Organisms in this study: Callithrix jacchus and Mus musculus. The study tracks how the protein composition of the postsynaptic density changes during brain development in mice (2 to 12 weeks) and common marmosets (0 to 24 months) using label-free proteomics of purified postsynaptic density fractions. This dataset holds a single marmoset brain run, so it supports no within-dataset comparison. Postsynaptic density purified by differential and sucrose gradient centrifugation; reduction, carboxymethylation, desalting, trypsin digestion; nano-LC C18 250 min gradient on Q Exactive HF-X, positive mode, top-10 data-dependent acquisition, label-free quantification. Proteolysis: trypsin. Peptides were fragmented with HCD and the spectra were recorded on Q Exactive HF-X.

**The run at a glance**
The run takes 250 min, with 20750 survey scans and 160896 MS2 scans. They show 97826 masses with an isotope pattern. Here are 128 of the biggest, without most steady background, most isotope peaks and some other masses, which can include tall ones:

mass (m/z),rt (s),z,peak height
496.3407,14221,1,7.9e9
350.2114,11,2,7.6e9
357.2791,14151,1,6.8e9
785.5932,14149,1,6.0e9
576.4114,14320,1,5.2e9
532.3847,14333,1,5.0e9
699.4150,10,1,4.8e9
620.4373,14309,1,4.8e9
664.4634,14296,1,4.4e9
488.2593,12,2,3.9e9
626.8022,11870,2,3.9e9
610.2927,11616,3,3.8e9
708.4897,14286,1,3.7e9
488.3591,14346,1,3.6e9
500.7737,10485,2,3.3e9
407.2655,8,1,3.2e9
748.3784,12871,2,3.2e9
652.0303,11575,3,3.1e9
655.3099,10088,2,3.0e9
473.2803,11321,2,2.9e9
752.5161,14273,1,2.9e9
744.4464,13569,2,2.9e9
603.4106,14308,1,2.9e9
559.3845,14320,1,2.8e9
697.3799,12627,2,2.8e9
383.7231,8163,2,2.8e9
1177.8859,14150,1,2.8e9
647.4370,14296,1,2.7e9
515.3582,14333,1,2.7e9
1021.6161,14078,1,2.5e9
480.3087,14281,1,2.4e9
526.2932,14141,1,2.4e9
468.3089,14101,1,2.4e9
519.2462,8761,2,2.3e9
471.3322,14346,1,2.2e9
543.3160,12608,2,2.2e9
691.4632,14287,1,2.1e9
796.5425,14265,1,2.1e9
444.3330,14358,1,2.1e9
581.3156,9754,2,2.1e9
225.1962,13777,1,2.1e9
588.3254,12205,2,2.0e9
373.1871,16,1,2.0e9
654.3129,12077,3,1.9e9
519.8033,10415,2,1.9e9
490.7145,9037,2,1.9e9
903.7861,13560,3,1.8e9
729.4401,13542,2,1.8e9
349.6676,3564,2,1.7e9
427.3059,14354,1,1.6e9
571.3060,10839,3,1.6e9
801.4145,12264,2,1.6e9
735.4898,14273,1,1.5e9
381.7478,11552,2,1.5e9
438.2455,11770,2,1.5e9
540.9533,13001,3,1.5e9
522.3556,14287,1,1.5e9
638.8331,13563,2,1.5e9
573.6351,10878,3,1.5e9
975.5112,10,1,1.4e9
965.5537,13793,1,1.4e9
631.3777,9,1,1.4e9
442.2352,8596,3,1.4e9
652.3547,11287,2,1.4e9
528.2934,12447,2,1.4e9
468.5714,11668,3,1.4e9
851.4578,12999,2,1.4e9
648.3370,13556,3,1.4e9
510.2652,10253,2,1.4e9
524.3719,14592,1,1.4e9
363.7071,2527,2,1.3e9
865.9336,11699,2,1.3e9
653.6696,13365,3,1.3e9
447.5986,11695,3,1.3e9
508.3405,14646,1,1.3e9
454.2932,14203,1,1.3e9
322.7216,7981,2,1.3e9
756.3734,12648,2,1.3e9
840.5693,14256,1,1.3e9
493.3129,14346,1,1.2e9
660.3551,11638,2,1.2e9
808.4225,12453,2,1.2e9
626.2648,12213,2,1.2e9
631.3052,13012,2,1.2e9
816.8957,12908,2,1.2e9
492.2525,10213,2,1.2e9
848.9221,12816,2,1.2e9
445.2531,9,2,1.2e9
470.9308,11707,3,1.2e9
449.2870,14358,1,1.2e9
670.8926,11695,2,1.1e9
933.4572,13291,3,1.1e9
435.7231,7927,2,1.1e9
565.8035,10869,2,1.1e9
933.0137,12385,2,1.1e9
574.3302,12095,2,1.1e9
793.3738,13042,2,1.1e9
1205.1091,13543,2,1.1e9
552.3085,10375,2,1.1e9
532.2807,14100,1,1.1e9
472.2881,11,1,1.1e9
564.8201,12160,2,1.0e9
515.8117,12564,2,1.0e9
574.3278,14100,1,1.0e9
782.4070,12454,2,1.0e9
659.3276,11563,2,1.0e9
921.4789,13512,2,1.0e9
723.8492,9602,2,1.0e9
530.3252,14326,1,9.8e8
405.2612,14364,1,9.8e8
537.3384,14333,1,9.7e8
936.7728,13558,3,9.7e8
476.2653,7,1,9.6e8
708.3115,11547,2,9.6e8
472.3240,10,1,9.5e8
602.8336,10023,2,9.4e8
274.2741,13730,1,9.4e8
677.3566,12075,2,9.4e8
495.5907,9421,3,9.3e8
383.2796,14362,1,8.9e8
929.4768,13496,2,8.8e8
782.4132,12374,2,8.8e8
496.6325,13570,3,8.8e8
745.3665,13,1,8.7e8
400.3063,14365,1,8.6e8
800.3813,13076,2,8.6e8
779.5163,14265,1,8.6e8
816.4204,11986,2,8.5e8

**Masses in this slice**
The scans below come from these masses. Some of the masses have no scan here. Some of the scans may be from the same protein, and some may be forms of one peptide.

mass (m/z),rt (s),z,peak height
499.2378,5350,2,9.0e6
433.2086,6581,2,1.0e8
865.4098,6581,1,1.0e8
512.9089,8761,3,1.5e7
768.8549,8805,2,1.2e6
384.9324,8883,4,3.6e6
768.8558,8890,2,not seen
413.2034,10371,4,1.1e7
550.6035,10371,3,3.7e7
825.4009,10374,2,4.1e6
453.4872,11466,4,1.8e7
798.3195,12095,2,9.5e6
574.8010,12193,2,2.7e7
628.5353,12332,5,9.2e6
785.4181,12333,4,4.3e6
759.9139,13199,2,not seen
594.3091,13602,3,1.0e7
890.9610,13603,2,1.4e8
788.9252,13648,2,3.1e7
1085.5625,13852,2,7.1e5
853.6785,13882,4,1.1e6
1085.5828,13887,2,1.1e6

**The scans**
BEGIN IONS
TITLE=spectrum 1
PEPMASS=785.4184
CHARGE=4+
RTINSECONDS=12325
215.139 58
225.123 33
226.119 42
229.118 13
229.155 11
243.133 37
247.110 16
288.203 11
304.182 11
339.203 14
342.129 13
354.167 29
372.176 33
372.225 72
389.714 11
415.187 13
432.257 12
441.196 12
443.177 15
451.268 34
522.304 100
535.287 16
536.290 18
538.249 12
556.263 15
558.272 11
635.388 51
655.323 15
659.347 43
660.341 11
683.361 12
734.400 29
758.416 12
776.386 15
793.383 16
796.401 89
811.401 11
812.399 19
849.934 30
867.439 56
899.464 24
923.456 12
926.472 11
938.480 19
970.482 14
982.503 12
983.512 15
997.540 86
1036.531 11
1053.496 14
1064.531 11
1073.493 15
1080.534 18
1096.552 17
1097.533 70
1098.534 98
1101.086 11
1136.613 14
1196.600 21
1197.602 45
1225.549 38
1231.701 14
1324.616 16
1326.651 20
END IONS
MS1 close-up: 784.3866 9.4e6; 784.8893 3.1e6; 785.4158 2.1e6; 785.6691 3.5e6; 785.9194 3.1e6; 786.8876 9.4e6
What each peak is: y2 at 288.203, y3 at 451.268, y4 at 522.304, y5 at 635.388, y6 at 796.401, y7 at 867.439, y8 at 938.480, y9 at 1053.496, y11 at 1225.549, y12 at 1324.616, b7(2+) at 389.714, b20(2+) at 1101.086, b20(3+) at 734.400, b21(2+) at 1136.613, b6-17 at 660.341
Candidate: SNKPIHTIILNPHVHLVGDDAAC[+58.0055]IAYIR
Assignment confidence: very likely
Source protein: a variant or close relative of calcium/calmodulin-dependent protein kinase (CAMK2A, A0A5F4WBQ7)

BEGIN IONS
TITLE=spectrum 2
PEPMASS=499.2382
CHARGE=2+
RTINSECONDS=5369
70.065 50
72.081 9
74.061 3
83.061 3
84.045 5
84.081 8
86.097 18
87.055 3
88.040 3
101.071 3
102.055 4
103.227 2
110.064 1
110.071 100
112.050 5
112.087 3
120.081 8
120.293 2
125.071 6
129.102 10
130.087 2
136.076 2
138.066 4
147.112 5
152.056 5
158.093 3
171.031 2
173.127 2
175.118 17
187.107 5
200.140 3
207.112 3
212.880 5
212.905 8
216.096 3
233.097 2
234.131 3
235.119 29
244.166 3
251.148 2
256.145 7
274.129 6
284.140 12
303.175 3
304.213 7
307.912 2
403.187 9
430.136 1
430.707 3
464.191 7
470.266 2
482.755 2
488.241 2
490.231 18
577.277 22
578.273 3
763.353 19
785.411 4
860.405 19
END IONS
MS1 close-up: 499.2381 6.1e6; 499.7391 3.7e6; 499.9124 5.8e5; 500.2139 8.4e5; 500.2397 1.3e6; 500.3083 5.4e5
What each peak is: y1 at 175.118, y2 at 303.175, y3 at 464.191, y4 at 577.277, y5 at 763.353, y6 at 860.405, y6(2+) at 430.707, b2 at 235.119, y1-17 at 158.093, b3-18 at 403.187, precursor-18(2+) at 490.231, int. PW-28 at 256.145, int. PW at 284.140, P immonium at 70.065, Q-17 immonium at 84.045, L/I immonium at 86.097, Q immonium at 101.071, H immonium at 110.071, R-17 immonium at 112.087
Candidate: HPWIC[+58.0055]QR
Assignment confidence: near certain
Source protein: a variant or close relative of calcium/calmodulin-dependent protein kinase (CAMK2A, A0A5F4WBQ7)

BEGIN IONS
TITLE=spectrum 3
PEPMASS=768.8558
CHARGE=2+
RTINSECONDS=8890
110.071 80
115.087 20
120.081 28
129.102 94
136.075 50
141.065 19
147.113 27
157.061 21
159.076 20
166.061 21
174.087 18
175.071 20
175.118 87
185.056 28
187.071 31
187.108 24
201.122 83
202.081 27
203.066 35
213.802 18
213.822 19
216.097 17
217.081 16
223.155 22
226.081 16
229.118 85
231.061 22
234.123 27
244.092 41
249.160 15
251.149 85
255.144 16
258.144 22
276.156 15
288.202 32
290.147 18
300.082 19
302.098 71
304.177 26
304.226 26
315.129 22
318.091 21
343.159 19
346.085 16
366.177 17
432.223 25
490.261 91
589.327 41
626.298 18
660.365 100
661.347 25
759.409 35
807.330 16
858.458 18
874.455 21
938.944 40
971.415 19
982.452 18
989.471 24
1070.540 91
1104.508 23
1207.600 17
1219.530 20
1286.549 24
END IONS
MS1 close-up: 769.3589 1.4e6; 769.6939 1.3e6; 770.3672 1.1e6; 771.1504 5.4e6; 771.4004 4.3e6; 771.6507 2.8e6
What each peak is: y3 at 432.223, y5 at 626.298, y8 at 971.415, y11 at 1286.549, b2 at 251.149, b3 at 366.177, a2 at 223.155, H immonium at 110.071, Y immonium at 136.075
Candidate: LHDSISEEGHHYL
Assignment confidence: toss-up
Source protein: calcium/calmodulin-dependent protein kinase (CAMK2A, A0A5F4WBQ7), if the peptide is right

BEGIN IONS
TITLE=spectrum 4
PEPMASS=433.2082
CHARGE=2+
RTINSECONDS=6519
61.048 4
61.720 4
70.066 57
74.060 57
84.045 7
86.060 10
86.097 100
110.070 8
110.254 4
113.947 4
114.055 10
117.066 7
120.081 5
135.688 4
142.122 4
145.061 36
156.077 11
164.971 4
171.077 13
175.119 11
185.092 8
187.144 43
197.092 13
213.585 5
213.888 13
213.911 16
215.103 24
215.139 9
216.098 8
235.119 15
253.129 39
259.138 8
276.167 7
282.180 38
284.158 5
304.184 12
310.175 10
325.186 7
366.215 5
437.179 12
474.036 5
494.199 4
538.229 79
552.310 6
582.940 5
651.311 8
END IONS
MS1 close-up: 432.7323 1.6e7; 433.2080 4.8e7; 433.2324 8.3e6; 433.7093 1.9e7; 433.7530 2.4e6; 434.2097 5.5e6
What each peak is: y1 at 175.119, y2 at 276.167, y3 at 437.179, y4 at 538.229, y5 at 651.311, b1 at 114.055, b2 at 215.103, y2-17 at 259.138, b2-18 at 197.092, b3-18 at 310.175, a1 at 86.060, T immonium at 74.060, L/I immonium at 86.097
Candidate: [+42.0106]-ATITC[+58.0055]TR
Assignment confidence: near certain
Source protein: calcium/calmodulin-dependent protein kinase (CAMK2A, A0A5F4WBQ7)

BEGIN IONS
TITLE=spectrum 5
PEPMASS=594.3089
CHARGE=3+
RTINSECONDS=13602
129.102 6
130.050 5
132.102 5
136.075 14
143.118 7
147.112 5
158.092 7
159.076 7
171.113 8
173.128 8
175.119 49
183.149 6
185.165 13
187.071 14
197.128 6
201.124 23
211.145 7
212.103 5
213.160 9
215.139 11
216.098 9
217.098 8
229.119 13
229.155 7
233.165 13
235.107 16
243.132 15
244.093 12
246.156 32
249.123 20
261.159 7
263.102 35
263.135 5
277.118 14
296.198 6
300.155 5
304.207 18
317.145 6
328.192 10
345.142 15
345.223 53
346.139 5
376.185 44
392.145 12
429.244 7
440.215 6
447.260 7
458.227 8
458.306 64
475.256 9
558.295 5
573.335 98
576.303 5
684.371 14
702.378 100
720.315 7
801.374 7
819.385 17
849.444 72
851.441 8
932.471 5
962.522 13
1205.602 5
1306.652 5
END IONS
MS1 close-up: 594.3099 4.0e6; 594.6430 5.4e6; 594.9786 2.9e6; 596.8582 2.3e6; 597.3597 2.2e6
What each peak is: y1 at 175.119, y2 at 246.156, y3 at 345.223, y4 at 458.306, y5 at 573.335, y6 at 702.378, y7 at 849.444, y8 at 962.522, y11 at 1205.602, y12 at 1306.652, b2 at 263.102, b3 at 376.185, b4 at 475.256, b5 at 576.303, b8 at 819.385, b9 at 932.471, y1-17 at 158.092, y6-18 at 684.371, b5-18 at 558.295, b8-18 at 801.374, a2 at 235.107, a4 at 447.260, int. VA-28 at 143.118, int. TG at 159.076, int. VA at 171.113, int. VT-28 at 173.128, int. LV-28 at 185.165, int. GE at 187.071, int. VT at 201.124, int. LV at 213.160, int. EL-28 at 215.139, int. TGG at 216.098, int. DL at 229.119, int. LF-28 at 233.165, int. EL at 243.132, int. GGE at 244.093, int. FE-28 at 249.123, int. LF at 261.159, int. FE at 277.118, int. GEL at 300.155, int. TGGE at 345.142, int. FED at 392.145
Candidate: FDLVTGGELFEDIVAR
Assignment confidence: near certain
Source protein: calcium/calmodulin-dependent protein kinase (CAMK2A, A0A5F4WBQ7) (or a close relative)

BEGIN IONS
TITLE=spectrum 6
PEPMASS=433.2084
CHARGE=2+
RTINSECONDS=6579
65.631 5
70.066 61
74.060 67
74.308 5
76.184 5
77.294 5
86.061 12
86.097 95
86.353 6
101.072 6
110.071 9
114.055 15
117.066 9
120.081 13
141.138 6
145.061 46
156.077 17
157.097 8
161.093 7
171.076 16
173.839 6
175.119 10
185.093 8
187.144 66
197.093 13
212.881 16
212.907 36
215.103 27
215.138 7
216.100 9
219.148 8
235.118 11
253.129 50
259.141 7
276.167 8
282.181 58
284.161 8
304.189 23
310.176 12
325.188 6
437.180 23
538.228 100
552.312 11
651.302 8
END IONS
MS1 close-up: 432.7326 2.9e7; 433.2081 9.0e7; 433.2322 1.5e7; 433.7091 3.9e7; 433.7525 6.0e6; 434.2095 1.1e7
The same precursor as scan 4. The peaks in common include scan 4's b1, b2, y1, y2, y3, y4 and y5.
What each peak is: y1 at 175.119, y2 at 276.167, y3 at 437.180, y4 at 538.228, y5 at 651.302, b1 at 114.055, b2 at 215.103, y2-17 at 259.141, b2-18 at 197.093, b3-18 at 310.176, a1 at 86.061, T immonium at 74.060, L/I immonium at 86.097
Candidate: [+42.0106]-ATITC[+58.0055]TR
Assignment confidence: near certain
Source protein: calcium/calmodulin-dependent protein kinase (CAMK2A, A0A5F4WBQ7)

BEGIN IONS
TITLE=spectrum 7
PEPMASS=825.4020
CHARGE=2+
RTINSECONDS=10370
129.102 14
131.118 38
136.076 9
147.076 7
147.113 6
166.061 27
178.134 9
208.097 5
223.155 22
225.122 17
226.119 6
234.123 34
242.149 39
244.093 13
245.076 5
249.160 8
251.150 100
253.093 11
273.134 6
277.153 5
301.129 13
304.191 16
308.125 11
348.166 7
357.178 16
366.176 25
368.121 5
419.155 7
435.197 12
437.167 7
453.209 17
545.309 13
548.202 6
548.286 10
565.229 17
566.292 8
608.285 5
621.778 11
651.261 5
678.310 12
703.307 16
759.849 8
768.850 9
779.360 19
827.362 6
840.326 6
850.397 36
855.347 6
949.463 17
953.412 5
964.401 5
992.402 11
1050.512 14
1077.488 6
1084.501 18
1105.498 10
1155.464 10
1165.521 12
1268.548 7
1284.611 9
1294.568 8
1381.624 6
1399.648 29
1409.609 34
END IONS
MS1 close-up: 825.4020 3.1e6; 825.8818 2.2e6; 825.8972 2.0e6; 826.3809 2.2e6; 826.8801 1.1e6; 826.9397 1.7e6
What each peak is: y4 at 545.309, y9 at 1084.501, y11 at 1284.611, y12 at 1399.648, y13(2+) at 768.850, b2 at 251.150, b3 at 366.176, b4 at 453.209, b5 at 566.292, b10 at 1105.498, b11(2+) at 621.778, b12(2+) at 703.307, b13(2+) at 759.849, y12-18 at 1381.624, b3-18 at 348.166, b4-18 at 435.197, b5-18 at 548.286, a2 at 223.155, a10 at 1077.488, Y immonium at 136.076
Candidate: LHDSISEEGHHYLI
Assignment confidence: near certain
Source protein: calcium/calmodulin-dependent protein kinase (CAMK2A, A0A5F4WBQ7)

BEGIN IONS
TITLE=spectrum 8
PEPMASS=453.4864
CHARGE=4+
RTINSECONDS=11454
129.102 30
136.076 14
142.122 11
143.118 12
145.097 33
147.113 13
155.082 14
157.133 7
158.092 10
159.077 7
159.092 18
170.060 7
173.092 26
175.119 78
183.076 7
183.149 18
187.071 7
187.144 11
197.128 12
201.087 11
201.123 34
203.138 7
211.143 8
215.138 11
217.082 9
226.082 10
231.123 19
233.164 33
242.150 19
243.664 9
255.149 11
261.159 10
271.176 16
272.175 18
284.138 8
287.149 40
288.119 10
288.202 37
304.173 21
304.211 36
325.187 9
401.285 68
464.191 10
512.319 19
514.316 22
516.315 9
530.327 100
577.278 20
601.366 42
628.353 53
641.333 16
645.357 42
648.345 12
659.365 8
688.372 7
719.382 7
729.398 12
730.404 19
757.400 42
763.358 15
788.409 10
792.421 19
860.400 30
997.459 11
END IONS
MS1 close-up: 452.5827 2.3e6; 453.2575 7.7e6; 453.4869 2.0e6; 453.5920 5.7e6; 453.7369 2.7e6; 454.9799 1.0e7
Compared with scan 2, the neutral mass is about 813.45 Da heavier. Recurring here: scan 2's y1, y3, y4, y5 and y6.
What each peak is: y1 at 175.119, y3 at 464.191, y4 at 577.278, y5 at 763.358, y6 at 860.400, y7 at 997.459, b2 at 215.138, y1-17 at 158.092, b2-18 at 197.128, a2 at 187.144, W immonium at 159.092
Candidate: ITASEALKHPWIC[+58.0055]QR
Assignment confidence: near certain
Source protein: a variant or close relative of calcium/calmodulin-dependent protein kinase (CAMK2A, A0A5F4WBQ7)
Probably mixed in: FRPLNEAEILR (3+), giving y2 at 288.202, y3 at 401.285, b4 at 514.316, y4 at 530.327, y5 at 601.366, b5 at 628.353, y6 at 730.404, b6 at 757.400

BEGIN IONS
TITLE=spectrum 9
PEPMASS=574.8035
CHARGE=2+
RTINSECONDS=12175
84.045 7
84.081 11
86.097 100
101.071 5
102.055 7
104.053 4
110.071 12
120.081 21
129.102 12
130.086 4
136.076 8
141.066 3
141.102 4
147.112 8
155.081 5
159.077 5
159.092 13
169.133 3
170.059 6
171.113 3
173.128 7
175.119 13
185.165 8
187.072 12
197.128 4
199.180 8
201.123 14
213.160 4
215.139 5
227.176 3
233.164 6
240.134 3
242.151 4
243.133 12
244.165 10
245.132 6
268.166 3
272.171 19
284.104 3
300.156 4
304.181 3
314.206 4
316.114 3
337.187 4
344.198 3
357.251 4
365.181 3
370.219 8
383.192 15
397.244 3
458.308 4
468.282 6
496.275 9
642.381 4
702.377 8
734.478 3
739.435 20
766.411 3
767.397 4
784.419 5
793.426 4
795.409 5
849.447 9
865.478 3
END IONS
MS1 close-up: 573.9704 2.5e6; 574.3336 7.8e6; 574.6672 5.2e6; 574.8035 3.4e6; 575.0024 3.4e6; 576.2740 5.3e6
Relative to scan 5, the neutral mass is about 632.31 Da lighter. Recurring here: scan 5's y1, y4, y6 and y7. Shifted by that mass: that scan's b8 to 187.072 (b2 here), b9 to 300.156 (b3 here).
What each peak is: y1 at 175.119, y4 at 458.308, y6 at 702.377, y7 at 849.447, b2 at 187.072, b3 at 300.156, a2 at 159.077, E-18 immonium at 84.045, L/I immonium at 86.097, E immonium at 102.055, F immonium at 120.081
Candidate: GELFEDIVAR
Assignment confidence: toss-up
Source protein: calcium/calmodulin-dependent protein kinase (CAMK2A, A0A5F4WBQ7) (or a close relative), if the peptide is right

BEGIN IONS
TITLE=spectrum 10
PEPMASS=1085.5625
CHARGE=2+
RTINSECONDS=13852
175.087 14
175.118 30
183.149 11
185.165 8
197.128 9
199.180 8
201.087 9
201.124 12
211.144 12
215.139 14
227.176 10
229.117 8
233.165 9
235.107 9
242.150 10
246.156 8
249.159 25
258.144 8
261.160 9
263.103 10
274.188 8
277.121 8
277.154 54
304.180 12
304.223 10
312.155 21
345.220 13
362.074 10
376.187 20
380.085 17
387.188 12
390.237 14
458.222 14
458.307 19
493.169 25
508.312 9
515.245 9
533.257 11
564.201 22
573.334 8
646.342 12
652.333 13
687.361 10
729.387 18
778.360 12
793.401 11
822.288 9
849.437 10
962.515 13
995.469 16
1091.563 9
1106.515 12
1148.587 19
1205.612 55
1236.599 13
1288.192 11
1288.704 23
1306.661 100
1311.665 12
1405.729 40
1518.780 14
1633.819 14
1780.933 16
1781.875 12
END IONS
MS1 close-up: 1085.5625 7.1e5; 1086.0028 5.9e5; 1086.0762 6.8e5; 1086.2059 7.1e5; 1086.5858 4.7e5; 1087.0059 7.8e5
Relative to scan 5, this peptide measures about 389.21 Da heavier. The peaks in common include scan 5's y1, y2, y3, y4, y5, y7, y11 and y12. Shifted by that mass: scan 5's y6 to 1091.563 (y9 here).
What each peak is: y1 at 175.118, y2 at 246.156, y3 at 345.220, y4 at 458.307, y5 at 573.334, y7 at 849.437, y9 at 1091.563, y10 at 1148.587, y11 at 1205.612, y12 at 1306.661, y13 at 1405.729, b2 at 277.154, b3 at 390.237, b5 at 652.333, a2 at 249.159, int. LI-28 at 199.180, int. VT at 201.124, int. LI at 227.176, int. DL at 229.117, int. IF-28 at 233.165, int. FD-28 at 235.107, int. VTG at 258.144, int. IF at 261.160, int. FD at 263.103, int. IFD at 376.187
Candidate: YLIFDLVTGGELFEDIVAR
Assignment confidence: very likely
Source protein: calcium/calmodulin-dependent protein kinase (CAMK2A, A0A5F4WBQ7)

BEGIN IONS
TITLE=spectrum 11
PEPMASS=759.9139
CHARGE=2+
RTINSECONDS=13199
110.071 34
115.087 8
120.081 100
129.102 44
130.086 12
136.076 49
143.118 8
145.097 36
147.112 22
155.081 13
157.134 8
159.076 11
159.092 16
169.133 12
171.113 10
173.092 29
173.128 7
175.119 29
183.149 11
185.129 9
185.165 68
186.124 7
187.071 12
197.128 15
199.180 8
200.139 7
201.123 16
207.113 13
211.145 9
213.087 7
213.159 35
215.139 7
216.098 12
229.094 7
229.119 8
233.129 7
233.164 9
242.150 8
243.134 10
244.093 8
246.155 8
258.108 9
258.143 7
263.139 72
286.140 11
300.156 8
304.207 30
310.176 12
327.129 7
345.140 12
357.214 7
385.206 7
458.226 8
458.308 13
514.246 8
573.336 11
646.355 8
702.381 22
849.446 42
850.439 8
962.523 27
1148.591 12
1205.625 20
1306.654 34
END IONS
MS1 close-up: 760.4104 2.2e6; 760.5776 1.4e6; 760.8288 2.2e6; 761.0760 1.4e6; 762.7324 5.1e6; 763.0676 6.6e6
Relative to scan 5, this peptide measures about 262.09 Da lighter. Recurring here: scan 5's y2, y4, y5, y6, y7, y8, y11 and y12. Moved by the same mass: scan 5's b4 to 213.159 (b2 here).
What each peak is: y1 at 175.119, y2 at 246.155, y4 at 458.308, y5 at 573.336, y6 at 702.381, y7 at 849.446, y8 at 962.523, y10 at 1148.591, y11 at 1205.625, y12 at 1306.654, b2 at 213.159, a2 at 185.165, int. TGG at 216.098, int. GGE at 244.093, int. VTG at 258.143, int. GEL at 300.156, int. TGGE at 345.140, F immonium at 120.081
Candidate: LVTGGELFEDIVAR
Assignment confidence: near certain
Source protein: calcium/calmodulin-dependent protein kinase (CAMK2A, A0A5F4WBQ7) (or a close relative)

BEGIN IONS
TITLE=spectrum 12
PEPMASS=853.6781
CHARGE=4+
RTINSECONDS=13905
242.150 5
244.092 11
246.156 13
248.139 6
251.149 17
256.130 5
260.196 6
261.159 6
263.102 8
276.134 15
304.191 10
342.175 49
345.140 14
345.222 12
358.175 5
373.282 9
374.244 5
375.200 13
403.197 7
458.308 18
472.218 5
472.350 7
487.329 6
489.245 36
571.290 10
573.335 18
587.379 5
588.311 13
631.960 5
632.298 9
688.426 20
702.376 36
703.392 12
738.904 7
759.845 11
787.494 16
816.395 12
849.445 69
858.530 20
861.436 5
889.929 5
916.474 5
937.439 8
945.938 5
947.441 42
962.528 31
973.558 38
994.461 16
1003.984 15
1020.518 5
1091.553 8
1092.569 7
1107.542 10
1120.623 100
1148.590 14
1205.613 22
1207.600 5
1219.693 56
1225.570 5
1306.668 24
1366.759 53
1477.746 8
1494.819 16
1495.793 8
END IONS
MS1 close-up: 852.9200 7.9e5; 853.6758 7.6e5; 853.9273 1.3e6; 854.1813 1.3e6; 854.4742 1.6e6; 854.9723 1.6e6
Against scan 10, the neutral mass is about 1241.57 Da heavier. The peaks in common include scan 10's y3, y4, y5, y7, y9, y10, y11 and y12.
What each peak is: y2 at 246.156, y3 at 345.222, y4 at 458.308, y5 at 573.335, y6 at 702.376, y7 at 849.445, y8 at 962.528, y9 at 1091.553, y10 at 1148.590, y11 at 1205.613, y12 at 1306.668, b2 at 251.149, b13(2+) at 759.845, b14(2+) at 816.395, b15(2+) at 889.929, b16(2+) at 947.441, b16(3+) at 631.960, b17(2+) at 1003.984, b22(2+) at 1225.570, int. GGE at 244.092, int. TGGE at 345.140, int. LIF at 374.244, b16(3+) iso1 at 632.298
Candidate: LHDSISEEGHHYLIFDLVTGGELFEDIVAR
Assignment confidence: near certain
Source protein: calcium/calmodulin-dependent protein kinase (CAMK2A, A0A5F4WBQ7)

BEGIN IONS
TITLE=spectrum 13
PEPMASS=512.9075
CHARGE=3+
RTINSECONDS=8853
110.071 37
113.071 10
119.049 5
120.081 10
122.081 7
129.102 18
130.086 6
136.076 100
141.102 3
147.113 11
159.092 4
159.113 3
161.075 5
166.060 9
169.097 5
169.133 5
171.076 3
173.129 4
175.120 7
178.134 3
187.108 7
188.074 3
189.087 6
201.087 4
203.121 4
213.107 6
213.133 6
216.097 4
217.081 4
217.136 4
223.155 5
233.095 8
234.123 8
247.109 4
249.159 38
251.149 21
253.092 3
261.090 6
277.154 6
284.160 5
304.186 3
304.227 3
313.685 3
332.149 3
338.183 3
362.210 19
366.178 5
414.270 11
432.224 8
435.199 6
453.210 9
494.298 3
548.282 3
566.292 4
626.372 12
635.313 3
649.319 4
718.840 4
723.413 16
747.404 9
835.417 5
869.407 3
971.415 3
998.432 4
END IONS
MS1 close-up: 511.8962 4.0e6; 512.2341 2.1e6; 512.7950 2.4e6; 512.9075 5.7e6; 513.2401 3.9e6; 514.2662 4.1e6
Relative to scan 7, the neutral mass is about 113.09 Da lighter. The peaks in common include scan 7's b2, b3, b4 and b5. Shifted by that mass: scan 7's y4 to 432.224 (y3 here), y9 to 971.415 (y8 here).
What each peak is: y3 at 432.224, y8 at 971.415, b2 at 251.149, b3 at 366.178, b4 at 453.210, b5 at 566.292, y2-18 at 277.154, b4-18 at 435.199, b5-18 at 548.282, b6-18 at 635.313, a2 at 223.155, a3 at 338.183, int. GHH at 332.149, H immonium at 110.071, Y immonium at 136.076
Candidate: LHDSISEEGHHYL
Assignment confidence: likely
Source protein: calcium/calmodulin-dependent protein kinase (CAMK2A, A0A5F4WBQ7), if the peptide is right

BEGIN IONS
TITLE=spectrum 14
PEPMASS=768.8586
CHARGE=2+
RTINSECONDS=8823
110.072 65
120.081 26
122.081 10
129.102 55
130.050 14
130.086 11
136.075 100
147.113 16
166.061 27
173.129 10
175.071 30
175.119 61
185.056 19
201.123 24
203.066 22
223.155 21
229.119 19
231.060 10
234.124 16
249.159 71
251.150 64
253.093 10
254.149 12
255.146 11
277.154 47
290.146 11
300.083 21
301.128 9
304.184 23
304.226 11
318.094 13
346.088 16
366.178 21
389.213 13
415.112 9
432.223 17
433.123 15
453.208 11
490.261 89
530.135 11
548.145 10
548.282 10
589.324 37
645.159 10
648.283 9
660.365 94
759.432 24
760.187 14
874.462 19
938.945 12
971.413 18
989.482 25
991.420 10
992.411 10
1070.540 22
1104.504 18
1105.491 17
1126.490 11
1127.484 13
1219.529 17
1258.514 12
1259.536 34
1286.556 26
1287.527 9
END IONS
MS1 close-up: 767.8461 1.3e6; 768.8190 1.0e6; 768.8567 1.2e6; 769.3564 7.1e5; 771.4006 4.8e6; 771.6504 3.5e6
Relative to scan 7, this peptide measures about 113.09 Da lighter. Shared peaks include that scan's b2, b3, b4 and b10. Shifted by that mass: scan 7's y4 to 432.223 (y3 here), y9 to 971.413 (y8 here), y12 to 1286.556 (y11 here).
What each peak is: y3 at 432.223, y8 at 971.413, y11 at 1286.556, b2 at 251.150, b3 at 366.178, b4 at 453.208, b10 at 1105.491, y2-18 at 277.154, b5-18 at 548.282, a2 at 223.155, H immonium at 110.072, Y immonium at 136.075
Candidate: LHDSISEEGHHYL
Assignment confidence: likely
Source protein: calcium/calmodulin-dependent protein kinase (CAMK2A, A0A5F4WBQ7), if the peptide is right

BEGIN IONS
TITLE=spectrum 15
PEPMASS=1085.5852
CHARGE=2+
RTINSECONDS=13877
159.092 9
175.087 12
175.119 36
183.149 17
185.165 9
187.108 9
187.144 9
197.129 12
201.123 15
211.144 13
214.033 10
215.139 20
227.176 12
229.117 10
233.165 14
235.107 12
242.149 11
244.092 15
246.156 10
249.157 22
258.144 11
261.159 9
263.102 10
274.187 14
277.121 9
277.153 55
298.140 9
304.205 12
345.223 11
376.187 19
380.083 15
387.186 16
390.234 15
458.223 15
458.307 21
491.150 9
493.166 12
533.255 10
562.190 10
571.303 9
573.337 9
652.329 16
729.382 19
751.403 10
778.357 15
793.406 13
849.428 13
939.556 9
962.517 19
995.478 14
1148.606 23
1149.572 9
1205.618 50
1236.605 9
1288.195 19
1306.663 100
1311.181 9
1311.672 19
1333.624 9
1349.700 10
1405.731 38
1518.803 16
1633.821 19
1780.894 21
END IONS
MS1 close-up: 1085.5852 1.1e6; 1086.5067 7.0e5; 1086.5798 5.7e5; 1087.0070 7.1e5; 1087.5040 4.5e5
The same precursor as scan 10 and at about the same time. Recurring here: scan 10's y2, y3, y4, y5, y10, y11, y12 and y13.
What each peak is: y1 at 175.119, y2 at 246.156, y3 at 345.223, y4 at 458.307, y5 at 573.337, y8 at 962.517, y10 at 1148.606, y11 at 1205.618, y12 at 1306.663, y13 at 1405.731, y14 at 1518.803, y15 at 1633.821, y16 at 1780.894, b2 at 277.153, b3 at 390.234, b5 at 652.329, y14-17(2+) at 751.403, a2 at 249.157, int. VT at 201.123, int. LI at 227.176, int. DL at 229.117, int. IF-28 at 233.165, int. FD-28 at 235.107, int. GGE at 244.092, int. VTG at 258.144, int. IF at 261.159, int. FD at 263.102, int. IFD at 376.187
Candidate: YLIFDLVTGGELFEDIVAR
Assignment confidence: very likely
Source protein: calcium/calmodulin-dependent protein kinase (CAMK2A, A0A5F4WBQ7)

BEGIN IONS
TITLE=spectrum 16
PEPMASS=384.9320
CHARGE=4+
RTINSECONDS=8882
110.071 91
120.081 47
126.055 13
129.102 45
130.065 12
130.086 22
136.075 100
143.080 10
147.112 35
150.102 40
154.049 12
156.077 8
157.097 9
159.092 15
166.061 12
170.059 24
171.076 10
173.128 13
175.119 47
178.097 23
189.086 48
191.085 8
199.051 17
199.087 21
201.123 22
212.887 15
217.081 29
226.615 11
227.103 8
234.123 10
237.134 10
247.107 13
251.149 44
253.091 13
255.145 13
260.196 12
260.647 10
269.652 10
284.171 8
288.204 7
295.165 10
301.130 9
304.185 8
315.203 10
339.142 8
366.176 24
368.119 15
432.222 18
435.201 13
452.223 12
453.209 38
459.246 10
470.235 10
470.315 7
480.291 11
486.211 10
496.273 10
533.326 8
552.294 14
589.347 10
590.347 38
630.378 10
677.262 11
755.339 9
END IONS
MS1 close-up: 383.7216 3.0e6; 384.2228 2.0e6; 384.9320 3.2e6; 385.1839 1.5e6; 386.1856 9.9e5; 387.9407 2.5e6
Against scan 7, the neutral mass is about 113.09 Da lighter. The peaks in common include scan 7's b2, b3 and b4. Moved by the same mass: scan 7's y4 to 432.222 (y3 here).
What each peak is: y2 at 295.165, y3 at 432.222, y6 at 755.339, y8(2+) at 486.211, b2 at 251.149, b3 at 366.176, b4 at 453.209, b4-18 at 435.201, H immonium at 110.071, Y immonium at 136.075
Candidate: LHDSISEEGHHYL
Assignment confidence: near certain
Source protein: calcium/calmodulin-dependent protein kinase (CAMK2A, A0A5F4WBQ7)

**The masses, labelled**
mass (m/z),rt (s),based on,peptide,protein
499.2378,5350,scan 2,HPWIC[+58.0055]QR,a variant or close relative of CAMK2A
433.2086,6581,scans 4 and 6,[+42.0106]-ATITC[+58.0055]TR,CAMK2A
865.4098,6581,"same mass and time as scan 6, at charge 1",[+42.0106]-ATITC[+58.0055]TR,CAMK2A
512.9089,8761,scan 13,LHDSISEEGHHYL (uncertain),"CAMK2A, if the peptide is right"
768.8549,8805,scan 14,LHDSISEEGHHYL (uncertain),"CAMK2A, if the peptide is right"
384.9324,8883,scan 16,LHDSISEEGHHYL,CAMK2A
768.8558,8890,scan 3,LHDSISEEGHHYL (uncertain),"CAMK2A, if the peptide is right"
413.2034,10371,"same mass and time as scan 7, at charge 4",LHDSISEEGHHYLI,CAMK2A
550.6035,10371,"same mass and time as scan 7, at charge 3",LHDSISEEGHHYLI,CAMK2A
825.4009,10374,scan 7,LHDSISEEGHHYLI,CAMK2A
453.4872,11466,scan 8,ITASEALKHPWIC[+58.0055]QR,a variant or close relative of CAMK2A
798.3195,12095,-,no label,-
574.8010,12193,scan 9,GELFEDIVAR (uncertain),"CAMK2A (or a close relative), if the peptide is right"
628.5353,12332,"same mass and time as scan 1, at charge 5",SNKPIHTIILNPHVHLVGDDAAC[+58.0055]IAYIR,a variant or close relative of CAMK2A
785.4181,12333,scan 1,SNKPIHTIILNPHVHLVGDDAAC[+58.0055]IAYIR,a variant or close relative of CAMK2A
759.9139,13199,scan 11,LVTGGELFEDIVAR,CAMK2A (or a close relative)
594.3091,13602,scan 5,FDLVTGGELFEDIVAR,CAMK2A (or a close relative)
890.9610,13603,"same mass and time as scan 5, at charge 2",FDLVTGGELFEDIVAR,CAMK2A (or a close relative)
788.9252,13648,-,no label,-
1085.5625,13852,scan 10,YLIFDLVTGGELFEDIVAR,CAMK2A
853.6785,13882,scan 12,LHDSISEEGHHYLIFDLVTGGELFEDIVAR,CAMK2A
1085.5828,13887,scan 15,YLIFDLVTGGELFEDIVAR,CAMK2A

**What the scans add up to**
- Scans 1, 2, 4, 5, 6, 7, 8, 10, 11, 12, 15 and 16: 10 peptides of calcium/calmodulin-dependent protein kinase (CAMK2A, A0A5F4WBQ7) or of its close relatives. Scans 3, 9, 13 and 14 may belong here too.